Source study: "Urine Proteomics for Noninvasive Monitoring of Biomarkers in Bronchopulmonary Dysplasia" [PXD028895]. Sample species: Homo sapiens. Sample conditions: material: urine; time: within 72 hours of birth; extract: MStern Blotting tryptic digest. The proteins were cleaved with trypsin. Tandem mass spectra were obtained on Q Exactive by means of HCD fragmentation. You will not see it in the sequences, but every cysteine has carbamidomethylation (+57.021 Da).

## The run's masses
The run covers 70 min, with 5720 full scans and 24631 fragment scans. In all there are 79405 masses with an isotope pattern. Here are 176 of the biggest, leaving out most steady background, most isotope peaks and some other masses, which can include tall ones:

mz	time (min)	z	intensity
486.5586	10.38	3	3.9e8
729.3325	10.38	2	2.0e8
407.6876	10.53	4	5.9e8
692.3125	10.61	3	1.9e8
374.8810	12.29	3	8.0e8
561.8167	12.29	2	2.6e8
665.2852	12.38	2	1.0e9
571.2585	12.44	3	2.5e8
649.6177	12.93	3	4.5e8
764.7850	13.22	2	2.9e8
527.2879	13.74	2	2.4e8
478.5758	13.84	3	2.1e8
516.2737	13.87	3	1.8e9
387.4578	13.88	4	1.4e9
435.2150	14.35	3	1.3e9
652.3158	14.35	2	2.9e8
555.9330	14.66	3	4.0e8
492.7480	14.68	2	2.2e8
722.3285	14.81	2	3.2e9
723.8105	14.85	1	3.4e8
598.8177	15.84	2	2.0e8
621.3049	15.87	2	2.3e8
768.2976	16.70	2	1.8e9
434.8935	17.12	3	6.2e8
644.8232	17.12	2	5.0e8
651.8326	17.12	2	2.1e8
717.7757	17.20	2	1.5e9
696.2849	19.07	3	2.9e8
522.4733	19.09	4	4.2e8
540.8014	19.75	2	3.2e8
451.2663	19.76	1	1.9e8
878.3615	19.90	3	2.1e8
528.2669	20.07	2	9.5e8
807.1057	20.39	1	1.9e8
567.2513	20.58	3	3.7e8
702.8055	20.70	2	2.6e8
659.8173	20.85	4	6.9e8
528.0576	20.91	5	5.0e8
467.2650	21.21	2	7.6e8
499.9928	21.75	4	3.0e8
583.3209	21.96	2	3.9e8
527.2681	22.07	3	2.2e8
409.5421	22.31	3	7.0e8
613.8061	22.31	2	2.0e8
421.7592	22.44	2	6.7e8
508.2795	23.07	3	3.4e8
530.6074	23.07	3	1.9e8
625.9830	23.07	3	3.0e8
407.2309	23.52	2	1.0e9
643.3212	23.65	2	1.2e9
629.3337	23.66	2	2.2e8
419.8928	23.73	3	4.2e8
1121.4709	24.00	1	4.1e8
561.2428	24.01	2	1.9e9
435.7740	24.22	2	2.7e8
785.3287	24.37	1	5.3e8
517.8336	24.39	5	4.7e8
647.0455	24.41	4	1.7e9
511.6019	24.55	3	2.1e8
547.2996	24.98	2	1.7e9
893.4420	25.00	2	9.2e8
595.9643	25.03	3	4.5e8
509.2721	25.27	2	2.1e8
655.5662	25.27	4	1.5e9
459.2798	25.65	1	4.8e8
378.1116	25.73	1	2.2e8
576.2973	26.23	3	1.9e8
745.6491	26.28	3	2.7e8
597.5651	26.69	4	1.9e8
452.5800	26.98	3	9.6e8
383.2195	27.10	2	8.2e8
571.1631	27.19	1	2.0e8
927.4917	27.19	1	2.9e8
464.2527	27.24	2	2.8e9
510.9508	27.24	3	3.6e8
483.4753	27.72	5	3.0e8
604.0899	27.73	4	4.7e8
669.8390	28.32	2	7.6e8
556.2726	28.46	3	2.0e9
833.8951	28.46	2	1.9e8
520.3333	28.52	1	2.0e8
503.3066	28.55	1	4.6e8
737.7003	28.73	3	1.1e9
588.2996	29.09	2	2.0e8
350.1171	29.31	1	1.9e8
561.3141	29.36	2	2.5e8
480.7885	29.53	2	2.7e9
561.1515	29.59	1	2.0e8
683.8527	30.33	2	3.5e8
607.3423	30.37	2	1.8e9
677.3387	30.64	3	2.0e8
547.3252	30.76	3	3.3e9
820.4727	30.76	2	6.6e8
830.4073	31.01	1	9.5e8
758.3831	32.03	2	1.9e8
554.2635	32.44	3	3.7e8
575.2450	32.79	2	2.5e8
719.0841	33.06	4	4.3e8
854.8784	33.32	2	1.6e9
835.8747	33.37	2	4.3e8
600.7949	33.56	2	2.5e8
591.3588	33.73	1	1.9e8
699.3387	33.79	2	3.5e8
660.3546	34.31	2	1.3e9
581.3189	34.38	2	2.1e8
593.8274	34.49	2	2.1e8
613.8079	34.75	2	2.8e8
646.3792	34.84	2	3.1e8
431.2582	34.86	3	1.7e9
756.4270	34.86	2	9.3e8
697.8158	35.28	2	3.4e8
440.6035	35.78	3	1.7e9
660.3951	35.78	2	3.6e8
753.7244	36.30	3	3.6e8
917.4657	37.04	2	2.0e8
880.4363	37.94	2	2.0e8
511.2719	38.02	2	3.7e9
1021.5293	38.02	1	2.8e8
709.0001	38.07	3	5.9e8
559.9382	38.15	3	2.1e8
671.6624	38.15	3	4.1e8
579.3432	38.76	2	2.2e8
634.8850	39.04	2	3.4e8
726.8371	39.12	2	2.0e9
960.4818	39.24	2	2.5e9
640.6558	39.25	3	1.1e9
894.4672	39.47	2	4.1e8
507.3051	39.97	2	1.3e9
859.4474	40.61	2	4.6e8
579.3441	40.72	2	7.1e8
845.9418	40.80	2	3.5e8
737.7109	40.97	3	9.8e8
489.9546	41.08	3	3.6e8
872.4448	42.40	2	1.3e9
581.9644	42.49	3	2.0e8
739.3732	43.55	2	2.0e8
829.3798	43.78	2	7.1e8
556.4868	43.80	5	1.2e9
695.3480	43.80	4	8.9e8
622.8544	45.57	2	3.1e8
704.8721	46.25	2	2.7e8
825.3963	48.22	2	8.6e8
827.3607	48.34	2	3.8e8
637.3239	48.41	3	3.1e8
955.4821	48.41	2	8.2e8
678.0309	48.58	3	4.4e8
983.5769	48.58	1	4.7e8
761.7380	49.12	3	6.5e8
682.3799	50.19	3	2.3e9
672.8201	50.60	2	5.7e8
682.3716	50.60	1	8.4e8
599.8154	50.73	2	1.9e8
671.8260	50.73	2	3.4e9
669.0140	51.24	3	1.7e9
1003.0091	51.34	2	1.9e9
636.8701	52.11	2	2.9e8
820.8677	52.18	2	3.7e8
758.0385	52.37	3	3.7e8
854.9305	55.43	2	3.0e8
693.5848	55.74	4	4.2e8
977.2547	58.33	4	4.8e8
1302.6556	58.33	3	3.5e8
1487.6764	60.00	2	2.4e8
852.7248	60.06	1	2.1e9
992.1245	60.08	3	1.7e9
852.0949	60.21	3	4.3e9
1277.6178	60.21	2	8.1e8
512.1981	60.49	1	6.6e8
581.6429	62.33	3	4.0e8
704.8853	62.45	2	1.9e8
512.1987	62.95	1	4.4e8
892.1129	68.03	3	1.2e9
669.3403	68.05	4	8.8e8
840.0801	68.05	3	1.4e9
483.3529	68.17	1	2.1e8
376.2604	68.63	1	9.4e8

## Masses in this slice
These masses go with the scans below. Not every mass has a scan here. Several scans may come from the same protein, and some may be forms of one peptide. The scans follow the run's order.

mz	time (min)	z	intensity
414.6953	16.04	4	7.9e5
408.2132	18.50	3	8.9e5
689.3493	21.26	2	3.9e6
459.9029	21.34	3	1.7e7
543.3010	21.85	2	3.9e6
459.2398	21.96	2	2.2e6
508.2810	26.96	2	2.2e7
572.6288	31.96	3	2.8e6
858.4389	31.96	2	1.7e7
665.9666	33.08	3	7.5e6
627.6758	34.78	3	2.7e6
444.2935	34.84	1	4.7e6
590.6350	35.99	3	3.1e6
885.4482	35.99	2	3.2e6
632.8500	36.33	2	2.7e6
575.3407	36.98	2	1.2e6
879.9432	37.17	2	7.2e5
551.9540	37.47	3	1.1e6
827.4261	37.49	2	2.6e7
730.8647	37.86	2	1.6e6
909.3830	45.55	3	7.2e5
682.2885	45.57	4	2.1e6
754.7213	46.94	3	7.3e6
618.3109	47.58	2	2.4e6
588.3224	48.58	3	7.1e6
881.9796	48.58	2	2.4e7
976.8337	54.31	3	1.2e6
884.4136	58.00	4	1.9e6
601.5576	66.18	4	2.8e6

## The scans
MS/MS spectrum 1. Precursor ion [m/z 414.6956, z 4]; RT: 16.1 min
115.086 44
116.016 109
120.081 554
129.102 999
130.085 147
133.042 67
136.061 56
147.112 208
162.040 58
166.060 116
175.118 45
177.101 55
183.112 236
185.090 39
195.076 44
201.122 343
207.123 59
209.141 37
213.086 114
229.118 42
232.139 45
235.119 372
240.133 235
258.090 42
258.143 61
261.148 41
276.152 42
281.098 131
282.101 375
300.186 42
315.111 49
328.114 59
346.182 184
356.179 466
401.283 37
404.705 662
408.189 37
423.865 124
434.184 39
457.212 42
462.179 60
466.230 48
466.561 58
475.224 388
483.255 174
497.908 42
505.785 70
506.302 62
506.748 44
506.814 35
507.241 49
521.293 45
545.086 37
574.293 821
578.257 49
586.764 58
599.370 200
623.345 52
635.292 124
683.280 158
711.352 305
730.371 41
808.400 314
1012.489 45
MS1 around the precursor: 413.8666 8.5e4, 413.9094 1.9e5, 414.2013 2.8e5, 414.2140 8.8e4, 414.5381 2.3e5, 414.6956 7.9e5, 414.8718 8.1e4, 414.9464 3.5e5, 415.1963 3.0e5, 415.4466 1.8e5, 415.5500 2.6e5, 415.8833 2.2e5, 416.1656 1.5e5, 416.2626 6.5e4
Peak labels:
- 175.12: y1
- 232.14: y2
- 346.18: y3
- 475.22: y4
- 574.29: y5
- 711.35: y6
- 356.18: y6^2+
- 808.40: y7
- 404.71: y7^2+
- 1012.49: y9
- 506.75: y9^2+
- 586.76: y10^2+
- 635.29: y11^2+
- 423.87: y11^3+
- 466.56: y12^3+
- 457.21: y4-H2O
- 578.26: y10-NH3^2+
- 185.09: b3-H2O^2+
- 466.23: b4-H2O
- 683.28: b6-H2O
- 201.12: int VE-CO
- 207.12: int PH-CO
- 229.12: int VE
- 235.12: int PH
- 240.13: int EK-H2O
- 258.09: int PC
- 258.14: int EK
- 315.11: int PCG
- 462.18: int PCGF
- 120.08: imm F
- 133.04: imm C(cam)
Putative peptide: EEKPCGFPHVENGR, almost certain, 99%

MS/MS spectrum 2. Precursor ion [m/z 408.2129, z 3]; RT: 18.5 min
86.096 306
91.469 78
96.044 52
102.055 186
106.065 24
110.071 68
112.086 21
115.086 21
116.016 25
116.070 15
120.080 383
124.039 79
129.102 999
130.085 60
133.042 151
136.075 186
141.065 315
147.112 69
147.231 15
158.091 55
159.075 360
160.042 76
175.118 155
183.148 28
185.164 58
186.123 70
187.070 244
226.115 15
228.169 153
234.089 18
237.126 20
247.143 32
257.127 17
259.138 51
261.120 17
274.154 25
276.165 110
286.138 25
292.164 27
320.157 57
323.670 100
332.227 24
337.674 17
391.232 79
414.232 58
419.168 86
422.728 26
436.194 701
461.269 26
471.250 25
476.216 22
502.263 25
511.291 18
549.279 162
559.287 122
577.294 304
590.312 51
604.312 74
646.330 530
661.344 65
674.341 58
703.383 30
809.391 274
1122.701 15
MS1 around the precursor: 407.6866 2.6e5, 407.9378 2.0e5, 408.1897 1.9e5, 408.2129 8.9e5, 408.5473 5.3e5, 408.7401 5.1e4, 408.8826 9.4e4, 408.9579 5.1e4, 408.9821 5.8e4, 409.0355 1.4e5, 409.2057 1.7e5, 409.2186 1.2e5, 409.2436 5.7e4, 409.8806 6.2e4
Peak labels:
- 175.12: y1
- 276.17: y2
- 436.19: y3
- 549.28: y4
- 646.33: y5
- 323.67: y5^2+
- 809.39: y6
- 187.07: b2
- 286.14: b3
- 414.23: b4
- 577.29: b5
- 674.34: b6
- 337.67: b6^2+
- 158.09: y1-NH3
- 259.14: y2-NH3
- 419.17: y3-NH3
- 559.29: b5-H2O
- 159.08: a2
- 228.17: int VK
- 261.12: int YP
- 292.16: int KY
- 391.23: int VKY
- 86.10: imm L/I
- 102.06: imm E
- 112.09: imm R-NH3
- 133.04: imm C(cam)
- 136.08: imm Y
Putative peptide: GEVKYPLCTR, almost certain, 99%

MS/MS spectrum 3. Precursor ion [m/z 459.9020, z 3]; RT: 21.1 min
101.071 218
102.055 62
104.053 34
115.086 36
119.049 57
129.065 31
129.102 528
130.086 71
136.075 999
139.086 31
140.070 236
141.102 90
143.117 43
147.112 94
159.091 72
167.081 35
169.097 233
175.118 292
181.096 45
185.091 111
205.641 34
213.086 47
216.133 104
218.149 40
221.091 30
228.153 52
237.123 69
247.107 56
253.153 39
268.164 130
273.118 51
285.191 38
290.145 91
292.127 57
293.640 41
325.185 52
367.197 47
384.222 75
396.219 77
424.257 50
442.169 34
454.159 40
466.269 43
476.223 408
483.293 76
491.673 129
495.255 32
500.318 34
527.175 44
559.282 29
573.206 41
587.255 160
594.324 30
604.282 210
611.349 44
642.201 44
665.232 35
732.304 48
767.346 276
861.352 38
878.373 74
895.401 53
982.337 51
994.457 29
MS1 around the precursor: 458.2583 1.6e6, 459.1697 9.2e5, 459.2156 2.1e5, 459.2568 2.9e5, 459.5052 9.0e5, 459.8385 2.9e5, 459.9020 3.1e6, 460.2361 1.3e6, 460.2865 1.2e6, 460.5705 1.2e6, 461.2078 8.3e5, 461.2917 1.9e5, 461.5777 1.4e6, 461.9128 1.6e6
Peak labels:
- 175.12: y1
- 290.15: y2
- 476.22: y3
- 604.28: y4
- 767.35: y5
- 895.40: y6
- 216.13: b2
- 384.22: b4
- 483.29: b5
- 611.35: b6
- 273.12: y2-NH3
- 587.26: y4-NH3
- 293.64: y4-H2O^2+
- 878.37: y6-NH3
- 367.20: b4-NH3
- 466.27: b5-NH3
- 594.32: b6-NH3
- 285.19: a3
- 141.10: int PA-CO
- 169.10: int PA
- 268.16: int PAV
- 292.13: int QY
- 559.28: int PAVQY
- 101.07: imm Q
- 136.08: imm Y
- 159.09: imm W
Putative peptide: SKPAVQYQWDR, almost certain, 98%

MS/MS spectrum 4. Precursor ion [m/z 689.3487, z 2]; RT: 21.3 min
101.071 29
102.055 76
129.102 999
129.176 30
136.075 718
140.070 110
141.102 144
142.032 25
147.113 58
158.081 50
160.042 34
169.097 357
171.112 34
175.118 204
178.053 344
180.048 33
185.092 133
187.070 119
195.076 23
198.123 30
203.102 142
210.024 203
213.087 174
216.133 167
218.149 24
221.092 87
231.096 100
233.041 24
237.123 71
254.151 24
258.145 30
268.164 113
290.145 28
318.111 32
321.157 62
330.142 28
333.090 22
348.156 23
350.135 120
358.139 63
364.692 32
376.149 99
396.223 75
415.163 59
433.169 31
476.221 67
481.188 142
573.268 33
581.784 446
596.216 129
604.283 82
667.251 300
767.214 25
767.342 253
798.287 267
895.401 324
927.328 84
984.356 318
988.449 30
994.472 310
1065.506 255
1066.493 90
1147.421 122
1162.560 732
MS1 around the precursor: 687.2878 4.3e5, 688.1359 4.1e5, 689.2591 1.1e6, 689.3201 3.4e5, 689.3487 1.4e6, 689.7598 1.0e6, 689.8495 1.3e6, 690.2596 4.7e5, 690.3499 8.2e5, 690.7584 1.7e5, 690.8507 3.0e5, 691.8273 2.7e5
Same neutral mass as scan 3, at another charge and at about the same time. Shared peaks include scan 3's b2, y1, y2, y3, y4, y5 and y6.
Peak labels:
- 175.12: y1
- 290.15: y2
- 476.22: y3
- 604.28: y4
- 767.34: y5
- 895.40: y6
- 994.47: y7
- 1065.51: y8
- 1162.56: y9
- 581.78: y9^2+
- 216.13: b2
- 573.27: y9-NH3^2+
- 198.12: b2-H2O
- 268.16: int PAV
- 396.22: int PAVQ
- 101.07: imm Q
- 136.08: imm Y
Putative peptide: SKPAVQYQWDR, almost certain, 99%

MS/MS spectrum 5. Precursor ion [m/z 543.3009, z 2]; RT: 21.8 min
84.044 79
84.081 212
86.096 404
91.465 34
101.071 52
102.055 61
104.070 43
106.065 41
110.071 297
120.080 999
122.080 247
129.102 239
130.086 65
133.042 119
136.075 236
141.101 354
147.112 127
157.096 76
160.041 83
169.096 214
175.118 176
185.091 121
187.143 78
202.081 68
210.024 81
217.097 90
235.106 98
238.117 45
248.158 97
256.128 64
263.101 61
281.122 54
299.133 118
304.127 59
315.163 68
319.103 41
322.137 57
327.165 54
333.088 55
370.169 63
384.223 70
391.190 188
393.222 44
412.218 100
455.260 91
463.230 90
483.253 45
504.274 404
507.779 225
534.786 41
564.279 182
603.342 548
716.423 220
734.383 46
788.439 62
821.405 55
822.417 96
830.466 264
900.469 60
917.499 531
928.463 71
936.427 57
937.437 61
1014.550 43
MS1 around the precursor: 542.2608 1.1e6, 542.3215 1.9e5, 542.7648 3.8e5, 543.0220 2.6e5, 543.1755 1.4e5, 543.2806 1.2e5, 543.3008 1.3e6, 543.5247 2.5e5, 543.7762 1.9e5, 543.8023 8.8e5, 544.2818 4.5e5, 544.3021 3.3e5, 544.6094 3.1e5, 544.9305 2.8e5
Peak labels:
- 175.12: y1
- 391.19: y3
- 504.27: y4
- 603.34: y5
- 716.42: y6
- 830.47: y7
- 917.50: y8
- 1014.55: y9
- 507.78: y9^2+
- 169.10: b2
- 256.13: b3
- 370.17: b4
- 483.25: b5
- 900.47: y8-NH3
- 238.12: b3-H2O
- 141.10: a2
- 455.26: a5
- 534.79: p-NH3^2+
- 157.10: int PS-CO
- 185.09: int PS
- 202.08: int SN
- 281.12: int PSN-H2O
- 299.13: int PSN
- 315.16: int SNL
- 412.22: int PSNL
- 84.04: imm E-H2O
- 86.10: imm L/I
- 102.06: imm E
Putative peptide: APSNLVISER, almost certain, 99%

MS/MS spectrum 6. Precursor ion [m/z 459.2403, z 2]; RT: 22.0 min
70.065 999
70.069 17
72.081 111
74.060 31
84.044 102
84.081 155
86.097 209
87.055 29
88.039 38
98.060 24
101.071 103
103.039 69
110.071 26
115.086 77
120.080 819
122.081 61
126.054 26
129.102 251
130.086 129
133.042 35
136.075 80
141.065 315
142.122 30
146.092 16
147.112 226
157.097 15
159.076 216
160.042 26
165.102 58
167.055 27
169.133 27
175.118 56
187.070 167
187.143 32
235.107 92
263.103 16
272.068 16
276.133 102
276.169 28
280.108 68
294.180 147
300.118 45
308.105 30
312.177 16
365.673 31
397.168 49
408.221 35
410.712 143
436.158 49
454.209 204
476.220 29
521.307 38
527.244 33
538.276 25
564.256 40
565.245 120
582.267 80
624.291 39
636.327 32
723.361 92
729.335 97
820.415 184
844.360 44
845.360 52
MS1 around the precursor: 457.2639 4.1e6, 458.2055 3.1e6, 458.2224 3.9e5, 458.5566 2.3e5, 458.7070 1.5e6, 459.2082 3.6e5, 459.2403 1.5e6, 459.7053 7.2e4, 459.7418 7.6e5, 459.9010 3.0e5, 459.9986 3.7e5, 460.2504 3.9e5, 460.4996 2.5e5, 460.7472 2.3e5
Peak labels:
- 147.11: y1
- 294.18: y2
- 408.22: y3
- 521.31: y4
- 636.33: y5
- 723.36: y6
- 820.42: y7
- 410.71: y7^2+
- 397.17: b4
- 624.29: b6
- 129.10: y1-H2O
- 130.09: y1-NH3
- 276.17: y2-H2O
- 300.12: int PSD
- 527.24: int PSDLN
- 70.07: imm P
- 84.08: imm K-NH3
- 86.10: imm L/I
- 87.06: imm N
- 88.04: imm D
- 120.08: imm F
Putative peptide: PPSDLNFK, almost certain, 99%

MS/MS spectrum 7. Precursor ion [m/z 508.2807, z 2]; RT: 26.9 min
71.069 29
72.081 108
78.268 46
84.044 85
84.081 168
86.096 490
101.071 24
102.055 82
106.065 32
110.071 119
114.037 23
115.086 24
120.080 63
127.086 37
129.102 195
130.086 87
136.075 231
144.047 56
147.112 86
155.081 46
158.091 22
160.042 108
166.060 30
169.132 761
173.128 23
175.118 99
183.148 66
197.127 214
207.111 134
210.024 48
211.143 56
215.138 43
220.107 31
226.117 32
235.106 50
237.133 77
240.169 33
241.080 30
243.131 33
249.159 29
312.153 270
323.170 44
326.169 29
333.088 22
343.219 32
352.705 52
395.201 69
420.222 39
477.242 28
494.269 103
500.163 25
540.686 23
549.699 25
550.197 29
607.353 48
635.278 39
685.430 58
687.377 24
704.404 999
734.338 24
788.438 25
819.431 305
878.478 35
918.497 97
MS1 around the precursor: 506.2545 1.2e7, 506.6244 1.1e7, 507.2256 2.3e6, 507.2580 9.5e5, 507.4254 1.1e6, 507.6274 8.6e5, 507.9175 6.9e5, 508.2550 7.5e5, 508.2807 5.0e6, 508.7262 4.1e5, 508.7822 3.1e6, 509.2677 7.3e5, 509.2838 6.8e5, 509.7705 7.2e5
Peak labels:
- 175.12: y1
- 395.20: y3
- 494.27: y4
- 607.35: y5
- 704.40: y6
- 352.71: y6^2+
- 819.43: y7
- 918.50: y8
- 197.13: b2
- 312.15: b3
- 158.09: y1-NH3
- 477.24: y4-NH3
- 687.38: y6-NH3
- 169.13: a2
- 183.15: int PI-CO
- 211.14: int PI
- 326.17: int DPI
- 72.08: imm V
- 86.10: imm L/I
- 136.08: imm Y
Putative peptide: PVDPIVGYR, almost certain, 99%

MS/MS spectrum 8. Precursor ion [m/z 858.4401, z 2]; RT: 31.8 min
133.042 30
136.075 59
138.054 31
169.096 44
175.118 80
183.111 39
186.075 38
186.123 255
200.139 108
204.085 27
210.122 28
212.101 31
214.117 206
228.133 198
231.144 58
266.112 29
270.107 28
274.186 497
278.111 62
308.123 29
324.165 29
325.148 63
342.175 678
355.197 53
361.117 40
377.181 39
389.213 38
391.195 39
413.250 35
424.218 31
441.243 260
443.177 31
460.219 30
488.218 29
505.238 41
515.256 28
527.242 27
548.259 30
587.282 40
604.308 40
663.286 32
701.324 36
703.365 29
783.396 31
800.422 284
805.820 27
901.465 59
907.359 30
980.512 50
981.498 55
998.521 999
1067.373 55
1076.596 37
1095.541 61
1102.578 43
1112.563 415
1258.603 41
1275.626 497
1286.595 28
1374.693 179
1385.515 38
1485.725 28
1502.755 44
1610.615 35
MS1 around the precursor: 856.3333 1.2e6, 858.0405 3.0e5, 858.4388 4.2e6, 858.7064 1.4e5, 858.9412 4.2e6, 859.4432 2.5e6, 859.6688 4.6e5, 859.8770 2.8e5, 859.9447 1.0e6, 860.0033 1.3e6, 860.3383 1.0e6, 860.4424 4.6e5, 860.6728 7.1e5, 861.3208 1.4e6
Peak labels:
- 175.12: y1
- 274.19: y2
- 389.21: y3
- 703.37: y6
- 800.42: y7
- 901.47: y8
- 998.52: y9
- 1112.56: y10
- 1275.63: y11
- 1374.69: y12
- 1502.76: y13
- 214.12: b2
- 342.18: b3
- 441.24: b4
- 604.31: b5
- 783.40: y7-NH3
- 980.51: y9-H2O
- 981.50: y9-NH3
- 1095.54: y10-NH3
- 1258.60: y11-NH3
- 1485.73: y13-NH3
- 324.17: b3-H2O
- 325.15: b3-NH3
- 424.22: b4-NH3
- 587.28: b5-NH3
- 701.32: b6-NH3
- 186.12: a2
- 413.25: a4
- 200.14: int VQ-CO
- 212.10: int NP
- 228.13: int VQ
- 278.11: int YN
- 377.18: int VYN
- 391.20: int QVY
- 505.24: int QVYN
- 527.24: int PNSLD
- 136.08: imm Y
Putative peptide: NVQVYNPTPNSLDVR, almost certain, 99%

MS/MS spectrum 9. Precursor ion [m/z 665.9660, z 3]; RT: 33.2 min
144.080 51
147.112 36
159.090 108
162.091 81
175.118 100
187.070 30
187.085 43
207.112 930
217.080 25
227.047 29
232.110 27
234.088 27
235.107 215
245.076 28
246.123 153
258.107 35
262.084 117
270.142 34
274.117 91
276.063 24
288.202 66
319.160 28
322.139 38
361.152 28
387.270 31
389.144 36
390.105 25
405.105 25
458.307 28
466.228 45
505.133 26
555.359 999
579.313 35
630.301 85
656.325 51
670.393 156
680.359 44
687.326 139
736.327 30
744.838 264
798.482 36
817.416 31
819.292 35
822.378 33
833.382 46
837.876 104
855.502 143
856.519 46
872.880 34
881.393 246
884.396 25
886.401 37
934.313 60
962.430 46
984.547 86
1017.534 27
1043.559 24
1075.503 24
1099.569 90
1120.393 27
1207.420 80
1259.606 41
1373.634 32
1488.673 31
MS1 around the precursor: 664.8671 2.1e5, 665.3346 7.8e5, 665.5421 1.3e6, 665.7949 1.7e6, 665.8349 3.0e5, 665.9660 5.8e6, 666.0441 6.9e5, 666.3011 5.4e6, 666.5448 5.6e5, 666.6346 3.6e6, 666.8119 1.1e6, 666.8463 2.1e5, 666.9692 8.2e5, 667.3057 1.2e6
Peak labels: nothing assigned
Putative peptide: unknown

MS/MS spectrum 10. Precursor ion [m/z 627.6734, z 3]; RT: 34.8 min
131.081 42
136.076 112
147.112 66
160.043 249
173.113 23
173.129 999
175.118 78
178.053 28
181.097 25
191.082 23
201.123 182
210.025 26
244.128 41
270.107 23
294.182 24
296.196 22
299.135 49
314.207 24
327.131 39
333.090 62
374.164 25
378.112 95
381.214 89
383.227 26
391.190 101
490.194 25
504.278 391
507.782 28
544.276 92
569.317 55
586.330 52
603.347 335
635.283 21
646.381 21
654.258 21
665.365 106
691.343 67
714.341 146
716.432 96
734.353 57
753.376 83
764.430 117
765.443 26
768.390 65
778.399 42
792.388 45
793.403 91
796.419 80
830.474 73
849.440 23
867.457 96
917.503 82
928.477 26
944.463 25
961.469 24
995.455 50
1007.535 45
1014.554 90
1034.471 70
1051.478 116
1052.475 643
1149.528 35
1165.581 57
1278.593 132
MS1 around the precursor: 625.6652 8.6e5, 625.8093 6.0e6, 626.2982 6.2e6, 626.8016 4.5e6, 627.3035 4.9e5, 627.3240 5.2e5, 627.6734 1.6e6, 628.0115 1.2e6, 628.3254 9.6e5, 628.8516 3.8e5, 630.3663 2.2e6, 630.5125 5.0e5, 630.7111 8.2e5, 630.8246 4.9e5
Compared with scan 5, this peptide measures about 795.41 Da heavier. Recurring here: scan 5's y3, y4, y5, y6, y7, y8, y9 and y9^2+. Moved by the same mass: that scan's b4 to 1165.58 (b12 here).
Peak labels:
- 175.12: y1
- 391.19: y3
- 504.28: y4
- 603.35: y5
- 716.43: y6
- 830.47: y7
- 917.50: y8
- 1014.55: y9
- 507.78: y9^2+
- 796.42: b8
- 867.46: b9
- 1165.58: b12
- 374.16: y3-NH3
- 244.13: y4-NH3^2+
- 778.40: b8-H2O
- 849.44: b9-H2O
- 270.11: int PGD
- 299.14: int PSN
- 327.13: int GPGD
Putative peptide: VKGPGDLEAPSNLVISER, almost certain, 99%

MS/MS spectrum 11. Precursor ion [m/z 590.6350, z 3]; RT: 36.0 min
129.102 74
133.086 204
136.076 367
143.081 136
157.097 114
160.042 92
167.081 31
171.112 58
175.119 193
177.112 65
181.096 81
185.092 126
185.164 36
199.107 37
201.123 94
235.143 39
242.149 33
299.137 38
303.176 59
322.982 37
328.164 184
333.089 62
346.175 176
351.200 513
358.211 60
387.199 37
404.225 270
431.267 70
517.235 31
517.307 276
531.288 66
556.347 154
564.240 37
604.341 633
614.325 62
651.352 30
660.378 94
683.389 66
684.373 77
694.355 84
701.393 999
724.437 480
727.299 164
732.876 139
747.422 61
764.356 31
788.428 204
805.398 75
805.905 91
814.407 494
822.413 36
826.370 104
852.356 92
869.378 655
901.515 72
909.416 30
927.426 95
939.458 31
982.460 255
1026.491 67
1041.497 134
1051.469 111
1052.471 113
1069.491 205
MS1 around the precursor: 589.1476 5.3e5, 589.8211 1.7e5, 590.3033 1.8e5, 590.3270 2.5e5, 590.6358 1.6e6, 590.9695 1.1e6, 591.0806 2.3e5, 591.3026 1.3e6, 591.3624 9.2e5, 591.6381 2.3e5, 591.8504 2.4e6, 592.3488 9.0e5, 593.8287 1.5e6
Peak labels:
- 175.12: y1
- 303.18: y2
- 404.23: y3
- 517.31: y4
- 604.34: y5
- 701.39: y6
- 351.20: y6^2+
- 788.43: y7
- 901.52: y8
- 732.88: y12^2+
- 814.41: y13^2+
- 143.08: b1
- 869.38: b6
- 982.46: b7
- 1069.49: b8
- 387.20: y3-NH3
- 683.39: y6-H2O
- 684.37: y6-NH3
- 805.40: y13-H2O^2+
- 852.36: b6-NH3
- 1052.47: b8-NH3
- 1041.50: a8
- 157.10: int SP-CO
- 167.08: int SP-H2O
- 185.09: int SP
- 201.12: int LS
- 564.24: int YRED
- 136.08: imm Y
- 805.91: y13-H2O^2+ isotope
Putative peptide: [+43.0058]-VYYREDLSPSITQR, highly likely, 90%

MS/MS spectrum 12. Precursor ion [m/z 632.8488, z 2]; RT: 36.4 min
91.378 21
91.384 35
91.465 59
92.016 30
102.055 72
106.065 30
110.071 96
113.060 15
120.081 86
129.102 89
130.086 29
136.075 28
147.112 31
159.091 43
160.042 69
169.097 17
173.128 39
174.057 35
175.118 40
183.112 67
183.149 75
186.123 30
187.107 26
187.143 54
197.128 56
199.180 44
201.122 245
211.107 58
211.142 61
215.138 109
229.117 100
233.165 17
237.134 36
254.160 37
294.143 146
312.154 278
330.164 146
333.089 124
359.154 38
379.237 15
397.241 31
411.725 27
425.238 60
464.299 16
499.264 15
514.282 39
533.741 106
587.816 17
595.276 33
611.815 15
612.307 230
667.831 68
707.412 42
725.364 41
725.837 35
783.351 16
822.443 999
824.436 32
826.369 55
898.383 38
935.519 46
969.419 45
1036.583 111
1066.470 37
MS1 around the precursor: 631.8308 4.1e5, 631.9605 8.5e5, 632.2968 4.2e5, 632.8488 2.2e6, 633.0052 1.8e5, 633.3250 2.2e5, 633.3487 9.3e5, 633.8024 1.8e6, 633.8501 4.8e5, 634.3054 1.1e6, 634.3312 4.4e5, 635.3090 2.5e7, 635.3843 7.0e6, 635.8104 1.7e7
Peak labels:
- 359.15: y3
- 612.31: y5
- 822.44: y7
- 411.73: y7^2+
- 935.52: y8
- 229.12: b2
- 330.16: b3
- 595.28: y5-NH3
- 211.11: b2-H2O
- 312.15: b3-H2O
- 425.24: b4-H2O
- 102.06: a1
- 201.12: a2
- 183.15: int LP-CO
- 187.14: int TL-CO
- 197.13: int TL-H2O
- 211.14: int LP
- 215.14: int TL
- 254.16: int PR
- 464.30: int PLPR
Putative peptide: EVTLPLPRPQD, almost certain, 99%

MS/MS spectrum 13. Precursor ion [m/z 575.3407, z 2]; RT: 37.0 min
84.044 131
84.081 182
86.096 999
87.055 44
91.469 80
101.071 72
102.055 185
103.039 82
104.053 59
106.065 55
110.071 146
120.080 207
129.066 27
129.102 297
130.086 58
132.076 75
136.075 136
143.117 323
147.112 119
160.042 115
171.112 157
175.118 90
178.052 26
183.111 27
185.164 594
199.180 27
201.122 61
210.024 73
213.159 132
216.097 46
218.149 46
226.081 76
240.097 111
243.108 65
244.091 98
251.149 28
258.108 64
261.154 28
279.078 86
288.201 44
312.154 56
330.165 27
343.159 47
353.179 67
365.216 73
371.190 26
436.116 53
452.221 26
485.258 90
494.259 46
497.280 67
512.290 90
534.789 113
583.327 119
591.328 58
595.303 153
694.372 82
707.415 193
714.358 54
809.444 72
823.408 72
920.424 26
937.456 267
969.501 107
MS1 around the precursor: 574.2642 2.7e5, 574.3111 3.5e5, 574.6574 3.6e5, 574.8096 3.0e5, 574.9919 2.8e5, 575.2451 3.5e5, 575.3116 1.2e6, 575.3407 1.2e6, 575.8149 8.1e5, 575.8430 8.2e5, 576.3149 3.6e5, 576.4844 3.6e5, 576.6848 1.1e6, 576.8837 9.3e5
Peak labels: nothing assigned
Putative peptide: none found

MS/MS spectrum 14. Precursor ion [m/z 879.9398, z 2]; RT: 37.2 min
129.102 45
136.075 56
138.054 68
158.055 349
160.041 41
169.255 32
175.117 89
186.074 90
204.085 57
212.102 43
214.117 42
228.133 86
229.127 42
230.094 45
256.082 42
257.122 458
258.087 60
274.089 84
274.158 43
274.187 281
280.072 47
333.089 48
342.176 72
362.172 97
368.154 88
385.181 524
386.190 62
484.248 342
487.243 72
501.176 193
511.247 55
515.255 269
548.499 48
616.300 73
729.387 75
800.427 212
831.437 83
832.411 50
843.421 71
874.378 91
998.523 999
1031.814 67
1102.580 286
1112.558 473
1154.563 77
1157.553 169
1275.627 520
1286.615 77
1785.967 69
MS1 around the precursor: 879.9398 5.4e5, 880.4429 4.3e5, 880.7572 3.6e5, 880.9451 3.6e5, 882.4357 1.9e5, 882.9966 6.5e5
Relative to scan 8, the neutral mass is about 43.00 Da heavier. Recurring here: scan 8's y1, y2, y7, y9, y10 and y11. Shifted by that mass: that scan's b2 to 257.12, b3 to 385.18, b4 to 484.25.
Peak labels:
- 175.12: y1
- 274.19: y2
- 800.43: y7
- 998.52: y9
- 1112.56: y10
- 1275.63: y11
- 158.06: b1
- 257.12: b2
- 385.18: b3
- 484.25: b4
- 368.15: b3-NH3
- 229.13: a2
- 212.10: int NP
- 228.13: int VQ
- 136.08: imm Y
Putative peptide: [+43.0058]-NVQVYNPTPNSLDVR, highly likely, 90%

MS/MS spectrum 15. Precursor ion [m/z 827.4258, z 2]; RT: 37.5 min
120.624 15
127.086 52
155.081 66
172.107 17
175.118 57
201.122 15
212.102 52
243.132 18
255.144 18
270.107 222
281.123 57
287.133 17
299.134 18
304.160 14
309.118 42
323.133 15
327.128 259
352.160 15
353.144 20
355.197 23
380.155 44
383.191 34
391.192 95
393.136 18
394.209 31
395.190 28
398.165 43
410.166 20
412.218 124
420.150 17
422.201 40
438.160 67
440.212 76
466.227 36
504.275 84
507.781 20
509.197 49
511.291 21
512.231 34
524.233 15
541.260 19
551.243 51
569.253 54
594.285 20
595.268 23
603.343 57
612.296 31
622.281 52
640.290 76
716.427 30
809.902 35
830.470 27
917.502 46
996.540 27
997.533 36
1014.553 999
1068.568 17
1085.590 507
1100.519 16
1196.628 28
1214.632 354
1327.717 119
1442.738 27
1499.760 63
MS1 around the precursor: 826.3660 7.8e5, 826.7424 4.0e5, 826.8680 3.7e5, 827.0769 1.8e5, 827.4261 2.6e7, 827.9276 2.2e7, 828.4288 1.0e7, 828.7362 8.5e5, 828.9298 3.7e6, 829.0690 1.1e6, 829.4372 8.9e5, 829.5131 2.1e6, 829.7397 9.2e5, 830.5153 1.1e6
Against scan 10, this peptide measures about 227.16 Da lighter. Recurring here: that scan's y3, y4, y5, y6, y7, y8, y9 and y9^2+. Moved by the same mass: that scan's b8 to 569.25 (b6 here), b9 to 640.29 (b7 here).
Peak labels:
- 175.12: y1
- 304.16: y2
- 391.19: y3
- 504.28: y4
- 603.34: y5
- 716.43: y6
- 830.47: y7
- 917.50: y8
- 1014.55: y9
- 507.78: y9^2+
- 1085.59: y10
- 1214.63: y11
- 1327.72: y12
- 1442.74: y13
- 1499.76: y14
- 155.08: b2
- 212.10: b3
- 327.13: b4
- 440.21: b5
- 569.25: b6
- 640.29: b7
- 287.13: y2-NH3
- 996.54: y9-H2O
- 997.53: y9-NH3
- 1068.57: y10-NH3
- 1196.63: y11-H2O
- 309.12: b4-H2O
- 422.20: b5-H2O
- 551.24: b6-H2O
- 622.28: b7-H2O
- 127.09: a2
- 299.13: a4
- 412.22: a5
- 541.26: a6
- 612.30: a7
- 201.12: int IS
- 243.13: int LE
- 270.11: int PGD
- 383.19: int PGDL
- 512.23: int PGDLE
Putative peptide: GPGDLEAPSNLVISER, almost certain, 99%

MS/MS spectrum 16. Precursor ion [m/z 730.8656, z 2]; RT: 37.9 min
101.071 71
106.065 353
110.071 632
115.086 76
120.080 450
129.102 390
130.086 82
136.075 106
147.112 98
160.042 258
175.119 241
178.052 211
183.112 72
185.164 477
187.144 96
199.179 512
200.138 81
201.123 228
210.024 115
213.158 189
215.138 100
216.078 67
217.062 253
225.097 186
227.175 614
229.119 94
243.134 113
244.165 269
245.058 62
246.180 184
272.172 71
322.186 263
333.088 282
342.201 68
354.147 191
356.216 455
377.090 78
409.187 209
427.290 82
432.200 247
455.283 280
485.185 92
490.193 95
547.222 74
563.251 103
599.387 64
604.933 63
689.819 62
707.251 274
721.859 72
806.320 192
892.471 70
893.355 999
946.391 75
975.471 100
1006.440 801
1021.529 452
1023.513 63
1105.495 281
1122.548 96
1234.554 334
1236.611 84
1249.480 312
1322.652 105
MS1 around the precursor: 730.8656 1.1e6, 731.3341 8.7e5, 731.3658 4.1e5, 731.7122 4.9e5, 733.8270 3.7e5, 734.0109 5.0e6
Peak labels:
- 175.12: y1
- 272.17: y2
- 432.20: y3
- 547.22: y4
- 707.25: y5
- 806.32: y6
- 893.36: y7
- 1006.44: y8
- 1105.50: y9
- 1234.55: y10
- 227.18: b2
- 356.22: b3
- 455.28: b4
- 199.18: a2
- 427.29: a4
- 721.86: p-H2O^2+
- 342.20: int LEV
Putative peptide: LLEVISVCDCPR, almost certain, 99%

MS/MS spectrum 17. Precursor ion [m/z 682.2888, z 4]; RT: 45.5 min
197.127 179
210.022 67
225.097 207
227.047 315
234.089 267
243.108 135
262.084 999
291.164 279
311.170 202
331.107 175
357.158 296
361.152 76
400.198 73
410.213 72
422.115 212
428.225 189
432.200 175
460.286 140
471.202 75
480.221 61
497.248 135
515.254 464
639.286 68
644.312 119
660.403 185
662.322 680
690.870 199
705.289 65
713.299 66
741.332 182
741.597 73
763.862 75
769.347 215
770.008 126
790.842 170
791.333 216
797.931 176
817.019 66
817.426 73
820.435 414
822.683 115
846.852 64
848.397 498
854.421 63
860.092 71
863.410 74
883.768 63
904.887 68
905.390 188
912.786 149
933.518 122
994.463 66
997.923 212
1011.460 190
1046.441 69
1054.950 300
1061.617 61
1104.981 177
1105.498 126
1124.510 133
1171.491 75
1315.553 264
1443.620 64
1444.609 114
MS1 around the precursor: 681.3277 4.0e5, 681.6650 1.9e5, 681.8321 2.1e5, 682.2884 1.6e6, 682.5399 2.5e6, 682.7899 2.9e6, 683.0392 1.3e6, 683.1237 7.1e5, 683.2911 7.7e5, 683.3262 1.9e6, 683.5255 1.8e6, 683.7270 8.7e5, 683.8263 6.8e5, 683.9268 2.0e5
Peak labels:
- 291.16: y3
- 428.23: y4
- 515.25: y5
- 662.32: y6
- 848.40: y7
- 1011.46: y8
- 1171.49: y9
- 1315.55: y11
- 1443.62: y12
- 790.84: y13^2+
- 904.89: y15^2+
- 997.92: y16^2+
- 1054.95: y17^2+
- 262.08: b2
- 422.12: b3
- 410.21: y4-H2O
- 497.25: y5-H2O
- 644.31: y6-H2O
- 713.30: y12-H2O^2+
- 846.85: y14-NH3^2+
- 1046.44: y17-NH3^2+
- 234.09: a2
- 197.13: int PV
- 225.10: int SH
- 311.17: int PVN
- 357.16: int CPV
- 400.20: int VNW
- 471.20: int CPVN
Putative peptide: TCCPVNWVEHQGSCYWFSHSGK, almost certain, 99%

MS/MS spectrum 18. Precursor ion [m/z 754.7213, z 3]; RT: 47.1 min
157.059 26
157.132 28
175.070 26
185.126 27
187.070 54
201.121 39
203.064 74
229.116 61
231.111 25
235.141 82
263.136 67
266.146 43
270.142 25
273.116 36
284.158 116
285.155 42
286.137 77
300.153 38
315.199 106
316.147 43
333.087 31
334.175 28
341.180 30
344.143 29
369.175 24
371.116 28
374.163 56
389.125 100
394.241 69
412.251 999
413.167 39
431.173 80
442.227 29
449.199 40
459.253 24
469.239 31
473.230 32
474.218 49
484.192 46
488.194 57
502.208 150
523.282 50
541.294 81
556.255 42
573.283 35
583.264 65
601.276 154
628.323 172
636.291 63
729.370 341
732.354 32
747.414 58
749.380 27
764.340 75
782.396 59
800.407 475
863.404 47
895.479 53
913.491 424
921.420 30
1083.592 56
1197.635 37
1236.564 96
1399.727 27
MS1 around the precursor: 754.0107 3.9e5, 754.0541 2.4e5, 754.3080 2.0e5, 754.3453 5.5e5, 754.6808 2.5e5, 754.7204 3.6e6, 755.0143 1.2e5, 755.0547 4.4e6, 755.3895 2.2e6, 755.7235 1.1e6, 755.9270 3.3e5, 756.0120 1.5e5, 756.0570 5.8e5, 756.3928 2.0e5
Peak labels:
- 315.20: y3
- 412.25: y4
- 541.29: y5
- 628.32: y6
- 729.37: y7
- 800.41: y8
- 913.49: y9
- 1083.59: y11
- 1197.64: y12
- 1399.73: y14
- 203.06: b2
- 316.15: b3
- 431.17: b4
- 502.21: b5
- 601.28: b6
- 764.34: b7
- 863.40: b8
- 1236.56: b12
- 201.12: y2-NH3
- 394.24: y4-H2O
- 523.28: y5-H2O
- 782.40: y8-H2O
- 895.48: y9-H2O
- 583.26: b6-H2O
- 175.07: a2
- 474.22: a5
- 573.28: a6
- 157.13: int IA-CO
- 185.13: int IA
- 187.07: int DA
- 229.12: int DI
- 235.14: int VY-CO
- 263.14: int VY
- 266.15: int PPA
- 273.12: int TNG
- 285.16: int NGI
- 286.14: int DAV
- 300.15: int IDA
- 334.18: int AVY
- 344.14: int DID
- 374.16: int TTNG
- 449.20: int DAVY
Putative peptide: SDIDAVYVTTNGIIATSEPPAK, almost certain, 99%

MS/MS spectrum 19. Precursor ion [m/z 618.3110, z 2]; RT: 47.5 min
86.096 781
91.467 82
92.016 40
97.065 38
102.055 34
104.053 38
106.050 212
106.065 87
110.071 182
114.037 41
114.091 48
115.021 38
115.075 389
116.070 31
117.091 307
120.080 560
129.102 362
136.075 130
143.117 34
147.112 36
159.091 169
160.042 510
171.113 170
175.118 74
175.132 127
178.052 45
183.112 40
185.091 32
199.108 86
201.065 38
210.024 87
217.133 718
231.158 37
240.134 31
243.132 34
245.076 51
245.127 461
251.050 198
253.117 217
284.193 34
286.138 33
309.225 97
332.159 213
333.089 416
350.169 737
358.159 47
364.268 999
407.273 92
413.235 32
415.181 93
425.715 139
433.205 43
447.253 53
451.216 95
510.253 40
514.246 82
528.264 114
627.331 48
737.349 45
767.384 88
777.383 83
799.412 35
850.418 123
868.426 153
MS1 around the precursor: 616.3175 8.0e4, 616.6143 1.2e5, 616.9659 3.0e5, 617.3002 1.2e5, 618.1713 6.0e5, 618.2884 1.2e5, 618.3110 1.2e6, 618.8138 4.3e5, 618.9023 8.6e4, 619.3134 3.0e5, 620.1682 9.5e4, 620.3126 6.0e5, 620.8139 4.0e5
Peak labels:
- 106.05: y1
- 253.12: y2
- 350.17: y3
- 451.22: y4
- 171.11: b2
- 284.19: b3
- 413.24: b4
- 528.26: b5
- 627.33: b6
- 332.16: y3-H2O
- 433.21: y4-H2O
- 510.25: b5-H2O
- 767.38: b8-H2O
- 143.12: a2
- 358.16: int LED
- 415.18: int GLED
- 86.10: imm L/I
- 102.06: imm E
- 120.08: imm F
Putative peptide: LGLEDVGTTPFS, almost certain, 99%

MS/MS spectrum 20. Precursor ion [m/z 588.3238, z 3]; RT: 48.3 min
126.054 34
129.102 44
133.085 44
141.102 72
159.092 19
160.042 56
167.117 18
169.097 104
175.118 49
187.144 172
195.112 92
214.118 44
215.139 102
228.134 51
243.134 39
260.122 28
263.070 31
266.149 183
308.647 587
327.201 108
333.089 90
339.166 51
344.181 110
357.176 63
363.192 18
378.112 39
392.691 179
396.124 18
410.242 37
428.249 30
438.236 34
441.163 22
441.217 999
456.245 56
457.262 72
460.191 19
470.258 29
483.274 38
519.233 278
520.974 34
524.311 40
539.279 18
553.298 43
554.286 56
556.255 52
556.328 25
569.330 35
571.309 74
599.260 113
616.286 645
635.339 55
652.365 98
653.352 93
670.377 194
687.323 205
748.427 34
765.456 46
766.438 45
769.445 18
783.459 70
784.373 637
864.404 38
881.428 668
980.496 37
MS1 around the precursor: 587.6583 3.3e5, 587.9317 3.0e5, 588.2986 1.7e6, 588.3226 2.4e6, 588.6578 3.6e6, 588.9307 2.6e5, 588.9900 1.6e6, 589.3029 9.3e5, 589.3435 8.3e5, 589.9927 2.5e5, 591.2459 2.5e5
Peak labels:
- 175.12: y1
- 519.23: y4
- 260.12: y4^2+
- 616.29: y5
- 308.65: y5^2+
- 687.32: y6
- 784.37: y7
- 392.69: y7^2+
- 881.43: y8
- 441.22: y8^2+
- 980.50: y9
- 215.14: b2
- 344.18: b3
- 457.26: b4
- 571.31: b5
- 670.38: b6
- 783.46: b7
- 599.26: y5-NH3
- 864.40: y8-NH3
- 553.30: b5-H2O
- 554.29: b5-NH3
- 652.37: b6-H2O
- 653.35: b6-NH3
- 765.46: b7-H2O
- 766.44: b7-NH3
- 187.14: a2
- 141.10: int PA-CO
- 167.12: int PP-CO
- 169.10: int PA
- 195.11: int PP
- 214.12: int NV
- 228.13: int LN
- 243.13: int LE
- 266.15: int PPA
- 327.20: int LNV
- 339.17: int ELN-H2O
- 357.18: int ELN
- 456.25: int ELNV
- 470.26: int LELN
Putative peptide: TLELNVLVPPAPPSCR, almost certain, 99%

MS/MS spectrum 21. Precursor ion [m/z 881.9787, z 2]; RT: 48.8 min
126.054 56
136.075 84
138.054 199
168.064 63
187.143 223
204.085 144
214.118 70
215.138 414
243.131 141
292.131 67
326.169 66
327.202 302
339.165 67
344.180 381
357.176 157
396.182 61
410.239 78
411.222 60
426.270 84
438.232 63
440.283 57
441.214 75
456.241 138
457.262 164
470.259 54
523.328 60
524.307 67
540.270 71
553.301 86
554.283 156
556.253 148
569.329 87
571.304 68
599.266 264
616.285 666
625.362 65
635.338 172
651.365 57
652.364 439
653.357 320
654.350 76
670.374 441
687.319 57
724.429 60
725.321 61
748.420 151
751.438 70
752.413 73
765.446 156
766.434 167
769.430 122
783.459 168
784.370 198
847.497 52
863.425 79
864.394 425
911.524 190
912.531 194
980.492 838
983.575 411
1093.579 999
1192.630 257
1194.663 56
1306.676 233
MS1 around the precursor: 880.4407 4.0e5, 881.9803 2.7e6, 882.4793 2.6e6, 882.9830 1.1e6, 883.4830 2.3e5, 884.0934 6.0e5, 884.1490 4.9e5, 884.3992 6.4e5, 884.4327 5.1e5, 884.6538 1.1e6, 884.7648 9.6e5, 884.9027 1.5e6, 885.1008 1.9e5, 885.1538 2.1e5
The same neutral mass as scan 20, in a different charge state and at about the same time. Recurring here: scan 20's b5, b6, b7, y5, y6, y7, y8^2+ and y9.
Peak labels:
- 616.29: y5
- 687.32: y6
- 784.37: y7
- 441.21: y8^2+
- 980.49: y9
- 1093.58: y10
- 1192.63: y11
- 1306.68: y12
- 215.14: b2
- 344.18: b3
- 457.26: b4
- 571.30: b5
- 670.37: b6
- 783.46: b7
- 599.27: y5-NH3
- 863.43: y8-H2O
- 864.39: y8-NH3
- 326.17: b3-H2O
- 553.30: b5-H2O
- 554.28: b5-NH3
- 652.36: b6-H2O
- 765.45: b7-H2O
- 766.43: b7-NH3
- 187.14: a2
- 214.12: int NV
- 243.13: int LE
- 327.20: int LNV
- 339.17: int ELN-H2O
- 357.18: int ELN
- 426.27: int NVLV
- 440.28: int LNVL
- 456.24: int ELNV
- 470.26: int LELN
Putative peptide: TLELNVLVPPAPPSCR, almost certain, 99%

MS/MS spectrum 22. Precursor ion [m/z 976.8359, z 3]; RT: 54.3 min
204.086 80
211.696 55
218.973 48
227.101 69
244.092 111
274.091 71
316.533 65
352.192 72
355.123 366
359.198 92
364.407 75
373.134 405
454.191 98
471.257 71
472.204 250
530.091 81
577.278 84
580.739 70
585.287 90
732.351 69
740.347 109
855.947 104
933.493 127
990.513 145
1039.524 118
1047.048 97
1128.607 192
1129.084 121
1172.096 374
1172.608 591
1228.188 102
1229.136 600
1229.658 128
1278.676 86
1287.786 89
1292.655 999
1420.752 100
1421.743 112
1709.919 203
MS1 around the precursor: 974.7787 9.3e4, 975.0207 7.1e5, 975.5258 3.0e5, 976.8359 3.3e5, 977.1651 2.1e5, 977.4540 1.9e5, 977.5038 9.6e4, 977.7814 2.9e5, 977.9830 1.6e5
Peak labels:
- 359.20: y3
- 577.28: y5
- 740.35: y6
- 1039.52: y9
- 1292.66: y12
- 1420.75: y13
- 1709.92: y16
- 933.49: y18^2+
- 990.51: y19^2+
- 1047.05: y20^2+
- 1128.61: y21^2+
- 1172.10: y22^2+
- 373.13: b3
- 472.20: b4
- 585.29: b5
- 355.12: b3-H2O
- 454.19: b4-H2O
- 244.09: int DQ
- 1172.61: y22^2+ isotope
Putative peptide: EDQVLSYINGVTTSKPGVSLVYSMPSR selected as M+1, more likely than not, 65%; or EDQVLSYIN[+0.9840]GVTTSKPGVSLVYSMPSR, less likely, 35%

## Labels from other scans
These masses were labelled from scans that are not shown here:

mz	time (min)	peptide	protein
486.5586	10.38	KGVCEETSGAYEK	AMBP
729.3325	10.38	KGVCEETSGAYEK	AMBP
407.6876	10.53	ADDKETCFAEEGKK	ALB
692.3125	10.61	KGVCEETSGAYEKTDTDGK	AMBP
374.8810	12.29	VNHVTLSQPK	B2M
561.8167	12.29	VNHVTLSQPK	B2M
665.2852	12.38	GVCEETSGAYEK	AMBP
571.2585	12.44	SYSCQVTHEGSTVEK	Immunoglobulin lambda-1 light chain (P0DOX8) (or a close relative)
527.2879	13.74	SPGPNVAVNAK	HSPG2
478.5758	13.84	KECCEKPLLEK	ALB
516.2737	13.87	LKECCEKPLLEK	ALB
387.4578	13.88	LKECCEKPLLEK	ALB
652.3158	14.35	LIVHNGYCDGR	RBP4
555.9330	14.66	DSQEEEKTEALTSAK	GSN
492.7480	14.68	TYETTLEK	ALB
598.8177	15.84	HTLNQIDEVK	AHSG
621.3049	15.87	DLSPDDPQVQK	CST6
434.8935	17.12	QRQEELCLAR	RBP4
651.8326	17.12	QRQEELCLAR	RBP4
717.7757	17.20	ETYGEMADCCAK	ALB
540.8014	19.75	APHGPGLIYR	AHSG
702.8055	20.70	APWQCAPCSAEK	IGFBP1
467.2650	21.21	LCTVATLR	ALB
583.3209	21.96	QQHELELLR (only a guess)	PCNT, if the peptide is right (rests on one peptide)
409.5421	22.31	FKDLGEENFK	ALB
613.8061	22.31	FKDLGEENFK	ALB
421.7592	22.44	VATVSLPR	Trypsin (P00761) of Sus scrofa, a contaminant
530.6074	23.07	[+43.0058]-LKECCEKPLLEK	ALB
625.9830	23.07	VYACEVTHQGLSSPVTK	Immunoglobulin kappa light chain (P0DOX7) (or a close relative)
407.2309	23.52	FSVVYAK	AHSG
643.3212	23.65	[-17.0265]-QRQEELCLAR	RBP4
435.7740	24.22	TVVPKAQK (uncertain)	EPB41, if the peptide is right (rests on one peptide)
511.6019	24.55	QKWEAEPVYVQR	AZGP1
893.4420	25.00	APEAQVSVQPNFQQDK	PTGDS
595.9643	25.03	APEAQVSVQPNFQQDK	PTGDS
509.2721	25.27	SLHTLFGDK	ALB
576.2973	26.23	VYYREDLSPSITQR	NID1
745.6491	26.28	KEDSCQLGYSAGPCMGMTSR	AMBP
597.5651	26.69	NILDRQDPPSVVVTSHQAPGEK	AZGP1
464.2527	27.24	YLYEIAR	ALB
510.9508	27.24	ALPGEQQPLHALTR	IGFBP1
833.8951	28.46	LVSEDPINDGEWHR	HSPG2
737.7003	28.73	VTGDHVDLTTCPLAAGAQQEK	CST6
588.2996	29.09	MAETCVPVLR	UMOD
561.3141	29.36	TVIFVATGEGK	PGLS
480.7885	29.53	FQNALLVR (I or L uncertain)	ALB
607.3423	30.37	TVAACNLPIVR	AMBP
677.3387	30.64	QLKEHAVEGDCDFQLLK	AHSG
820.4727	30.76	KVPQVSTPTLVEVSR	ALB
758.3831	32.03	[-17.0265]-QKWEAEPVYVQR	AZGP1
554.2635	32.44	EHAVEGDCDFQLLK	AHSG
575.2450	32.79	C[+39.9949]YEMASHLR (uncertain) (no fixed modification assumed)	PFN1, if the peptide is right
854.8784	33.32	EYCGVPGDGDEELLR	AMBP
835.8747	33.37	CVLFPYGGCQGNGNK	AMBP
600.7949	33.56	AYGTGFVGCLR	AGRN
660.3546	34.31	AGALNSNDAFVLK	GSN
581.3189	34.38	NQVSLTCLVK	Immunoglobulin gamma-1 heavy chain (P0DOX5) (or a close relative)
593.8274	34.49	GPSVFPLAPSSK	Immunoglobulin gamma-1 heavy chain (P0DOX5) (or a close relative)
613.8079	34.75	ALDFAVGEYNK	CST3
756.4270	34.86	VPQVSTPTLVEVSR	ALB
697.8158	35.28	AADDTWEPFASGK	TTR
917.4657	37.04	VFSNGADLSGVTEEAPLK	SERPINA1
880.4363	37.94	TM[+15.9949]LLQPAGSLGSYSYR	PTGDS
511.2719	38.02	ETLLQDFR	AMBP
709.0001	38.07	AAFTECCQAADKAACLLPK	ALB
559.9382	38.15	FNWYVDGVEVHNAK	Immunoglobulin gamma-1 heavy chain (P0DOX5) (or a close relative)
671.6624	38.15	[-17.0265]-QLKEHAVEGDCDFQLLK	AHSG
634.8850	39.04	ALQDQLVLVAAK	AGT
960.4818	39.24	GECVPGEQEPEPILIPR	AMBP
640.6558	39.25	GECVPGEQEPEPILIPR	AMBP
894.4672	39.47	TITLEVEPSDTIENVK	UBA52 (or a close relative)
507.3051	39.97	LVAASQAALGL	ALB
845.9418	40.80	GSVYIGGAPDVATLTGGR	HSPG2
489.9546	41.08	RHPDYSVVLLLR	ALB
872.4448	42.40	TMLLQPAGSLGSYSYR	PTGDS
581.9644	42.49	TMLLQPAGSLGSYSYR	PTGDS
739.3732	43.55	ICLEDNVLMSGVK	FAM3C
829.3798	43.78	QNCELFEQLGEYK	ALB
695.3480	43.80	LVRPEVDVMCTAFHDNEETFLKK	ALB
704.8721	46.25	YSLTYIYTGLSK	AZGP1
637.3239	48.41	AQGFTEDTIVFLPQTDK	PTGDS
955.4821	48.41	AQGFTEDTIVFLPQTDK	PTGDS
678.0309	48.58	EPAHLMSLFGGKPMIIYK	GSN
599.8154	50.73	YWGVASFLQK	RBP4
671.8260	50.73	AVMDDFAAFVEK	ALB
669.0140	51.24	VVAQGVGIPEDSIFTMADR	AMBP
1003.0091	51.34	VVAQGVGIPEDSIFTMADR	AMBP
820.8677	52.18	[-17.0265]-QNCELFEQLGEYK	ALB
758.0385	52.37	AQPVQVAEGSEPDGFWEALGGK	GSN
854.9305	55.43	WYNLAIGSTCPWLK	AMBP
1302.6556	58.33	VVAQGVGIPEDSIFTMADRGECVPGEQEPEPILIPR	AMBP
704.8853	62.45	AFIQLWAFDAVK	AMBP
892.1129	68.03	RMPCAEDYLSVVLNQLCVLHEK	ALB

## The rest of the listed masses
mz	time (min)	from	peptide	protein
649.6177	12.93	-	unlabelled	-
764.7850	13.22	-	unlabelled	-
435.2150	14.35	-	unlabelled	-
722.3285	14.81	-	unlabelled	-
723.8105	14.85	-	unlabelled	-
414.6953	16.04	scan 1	EEKPCGFPHVENGR	F13B
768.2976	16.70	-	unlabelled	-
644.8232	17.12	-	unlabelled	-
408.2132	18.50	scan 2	GEVKYPLCTR	F13B
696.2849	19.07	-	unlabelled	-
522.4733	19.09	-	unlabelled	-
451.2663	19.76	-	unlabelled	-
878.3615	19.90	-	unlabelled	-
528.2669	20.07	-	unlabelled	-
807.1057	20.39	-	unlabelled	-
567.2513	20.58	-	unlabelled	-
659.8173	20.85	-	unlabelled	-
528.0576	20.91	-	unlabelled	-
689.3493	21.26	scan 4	SKPAVQYQWDR	ESAM
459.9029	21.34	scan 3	SKPAVQYQWDR	ESAM
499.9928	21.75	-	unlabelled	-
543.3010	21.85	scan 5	APSNLVISER	COL12A1
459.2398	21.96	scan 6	PPSDLNFK	COL12A1
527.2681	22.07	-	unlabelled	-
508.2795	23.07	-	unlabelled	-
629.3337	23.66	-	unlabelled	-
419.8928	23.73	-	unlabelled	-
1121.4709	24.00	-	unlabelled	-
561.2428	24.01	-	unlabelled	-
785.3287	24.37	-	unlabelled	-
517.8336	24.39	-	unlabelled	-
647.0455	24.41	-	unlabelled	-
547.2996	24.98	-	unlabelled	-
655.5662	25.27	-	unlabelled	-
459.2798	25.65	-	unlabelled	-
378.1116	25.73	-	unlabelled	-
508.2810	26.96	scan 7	PVDPIVGYR	COL12A1
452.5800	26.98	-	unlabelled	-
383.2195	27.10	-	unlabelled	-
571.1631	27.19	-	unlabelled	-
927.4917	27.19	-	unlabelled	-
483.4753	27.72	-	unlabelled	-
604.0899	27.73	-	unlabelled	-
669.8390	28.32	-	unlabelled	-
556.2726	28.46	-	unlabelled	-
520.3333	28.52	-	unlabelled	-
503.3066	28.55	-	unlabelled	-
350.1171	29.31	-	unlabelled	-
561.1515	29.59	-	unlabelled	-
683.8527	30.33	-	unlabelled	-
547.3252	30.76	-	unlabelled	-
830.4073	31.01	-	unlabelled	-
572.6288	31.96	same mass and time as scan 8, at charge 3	NVQVYNPTPNSLDVR	COL12A1
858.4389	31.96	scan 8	NVQVYNPTPNSLDVR	COL12A1
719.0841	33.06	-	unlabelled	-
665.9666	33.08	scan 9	unlabelled	-
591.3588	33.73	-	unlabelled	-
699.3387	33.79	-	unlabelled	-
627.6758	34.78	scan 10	VKGPGDLEAPSNLVISER	COL12A1
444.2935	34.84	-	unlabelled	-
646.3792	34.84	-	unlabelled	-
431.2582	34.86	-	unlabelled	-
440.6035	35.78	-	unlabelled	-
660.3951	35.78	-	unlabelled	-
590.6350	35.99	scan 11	[+43.0058]-VYYREDLSPSITQR	NID1
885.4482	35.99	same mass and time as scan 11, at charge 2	[+43.0058]-VYYREDLSPSITQR	NID1
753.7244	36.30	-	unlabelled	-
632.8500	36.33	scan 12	EVTLPLPRPQD	COL12A1
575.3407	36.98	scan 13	unlabelled	-
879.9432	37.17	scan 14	[+43.0058]-NVQVYNPTPNSLDVR	COL12A1
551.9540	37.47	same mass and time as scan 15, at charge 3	GPGDLEAPSNLVISER	COL12A1
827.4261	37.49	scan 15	GPGDLEAPSNLVISER	COL12A1
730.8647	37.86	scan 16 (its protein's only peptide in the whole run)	LLEVISVCDCPR	HPN (rests on one peptide)
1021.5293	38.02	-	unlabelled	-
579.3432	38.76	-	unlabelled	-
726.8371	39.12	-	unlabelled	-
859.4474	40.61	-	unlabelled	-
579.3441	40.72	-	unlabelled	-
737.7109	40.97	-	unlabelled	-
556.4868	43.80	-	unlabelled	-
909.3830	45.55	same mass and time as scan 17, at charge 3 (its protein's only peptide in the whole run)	TCCPVNWVEHQGSCYWFSHSGK	ASGR2 (rests on one peptide)
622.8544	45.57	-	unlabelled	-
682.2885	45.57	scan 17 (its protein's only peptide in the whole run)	TCCPVNWVEHQGSCYWFSHSGK	ASGR2 (rests on one peptide)
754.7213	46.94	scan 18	SDIDAVYVTTNGIIATSEPPAK	NID1
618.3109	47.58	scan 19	LGLEDVGTTPFS	NID1
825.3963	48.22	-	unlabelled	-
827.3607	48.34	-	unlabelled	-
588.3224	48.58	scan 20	TLELNVLVPPAPPSCR	ESAM
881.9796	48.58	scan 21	TLELNVLVPPAPPSCR	ESAM
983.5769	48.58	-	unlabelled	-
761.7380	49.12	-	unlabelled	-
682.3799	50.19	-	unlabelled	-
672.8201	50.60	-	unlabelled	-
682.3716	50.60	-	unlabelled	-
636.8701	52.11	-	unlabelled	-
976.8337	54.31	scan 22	EDQVLSYINGVTTSKPGVSLVYSMPSR selected as M+1 (uncertain)	ESAM
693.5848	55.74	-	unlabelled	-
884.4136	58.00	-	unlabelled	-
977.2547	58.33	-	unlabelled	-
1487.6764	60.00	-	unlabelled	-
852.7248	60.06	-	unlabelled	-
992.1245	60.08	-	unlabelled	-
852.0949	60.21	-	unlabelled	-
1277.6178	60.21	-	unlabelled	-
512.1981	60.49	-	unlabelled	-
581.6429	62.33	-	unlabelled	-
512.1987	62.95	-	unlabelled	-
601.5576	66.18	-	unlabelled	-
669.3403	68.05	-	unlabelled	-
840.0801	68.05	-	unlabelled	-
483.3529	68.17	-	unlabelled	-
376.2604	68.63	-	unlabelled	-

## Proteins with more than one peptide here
- Scans 1 and 2: 2 peptides of Coagulation factor XIII B chain (F13B, P05160). These scans cover residues 21-34 and 508-517 of its 661 residues.
- Scans 3, 4, 20, 21 and 22: 3 peptides of Endothelial cell-selective adhesion molecule (ESAM, Q96AP7). These scans cover residues 81-107, 144-159 and 179-189 of its 390 residues.
- Scans 5, 6, 7, 8, 10, 12, 14 and 15: 7 peptides of Collagen alpha-1(XII) chain (COL12A1, Q99715). These scans cover residues 27-34, 48-56, 1379-1396, 1561-1571 and 1939-1953 of its 3063 residues.
- Scans 11, 18 and 19: 3 peptides of Nidogen-1 (NID1, P14543). These scans cover residues 69-90, 120-133 and 303-314 of its 1247 residues.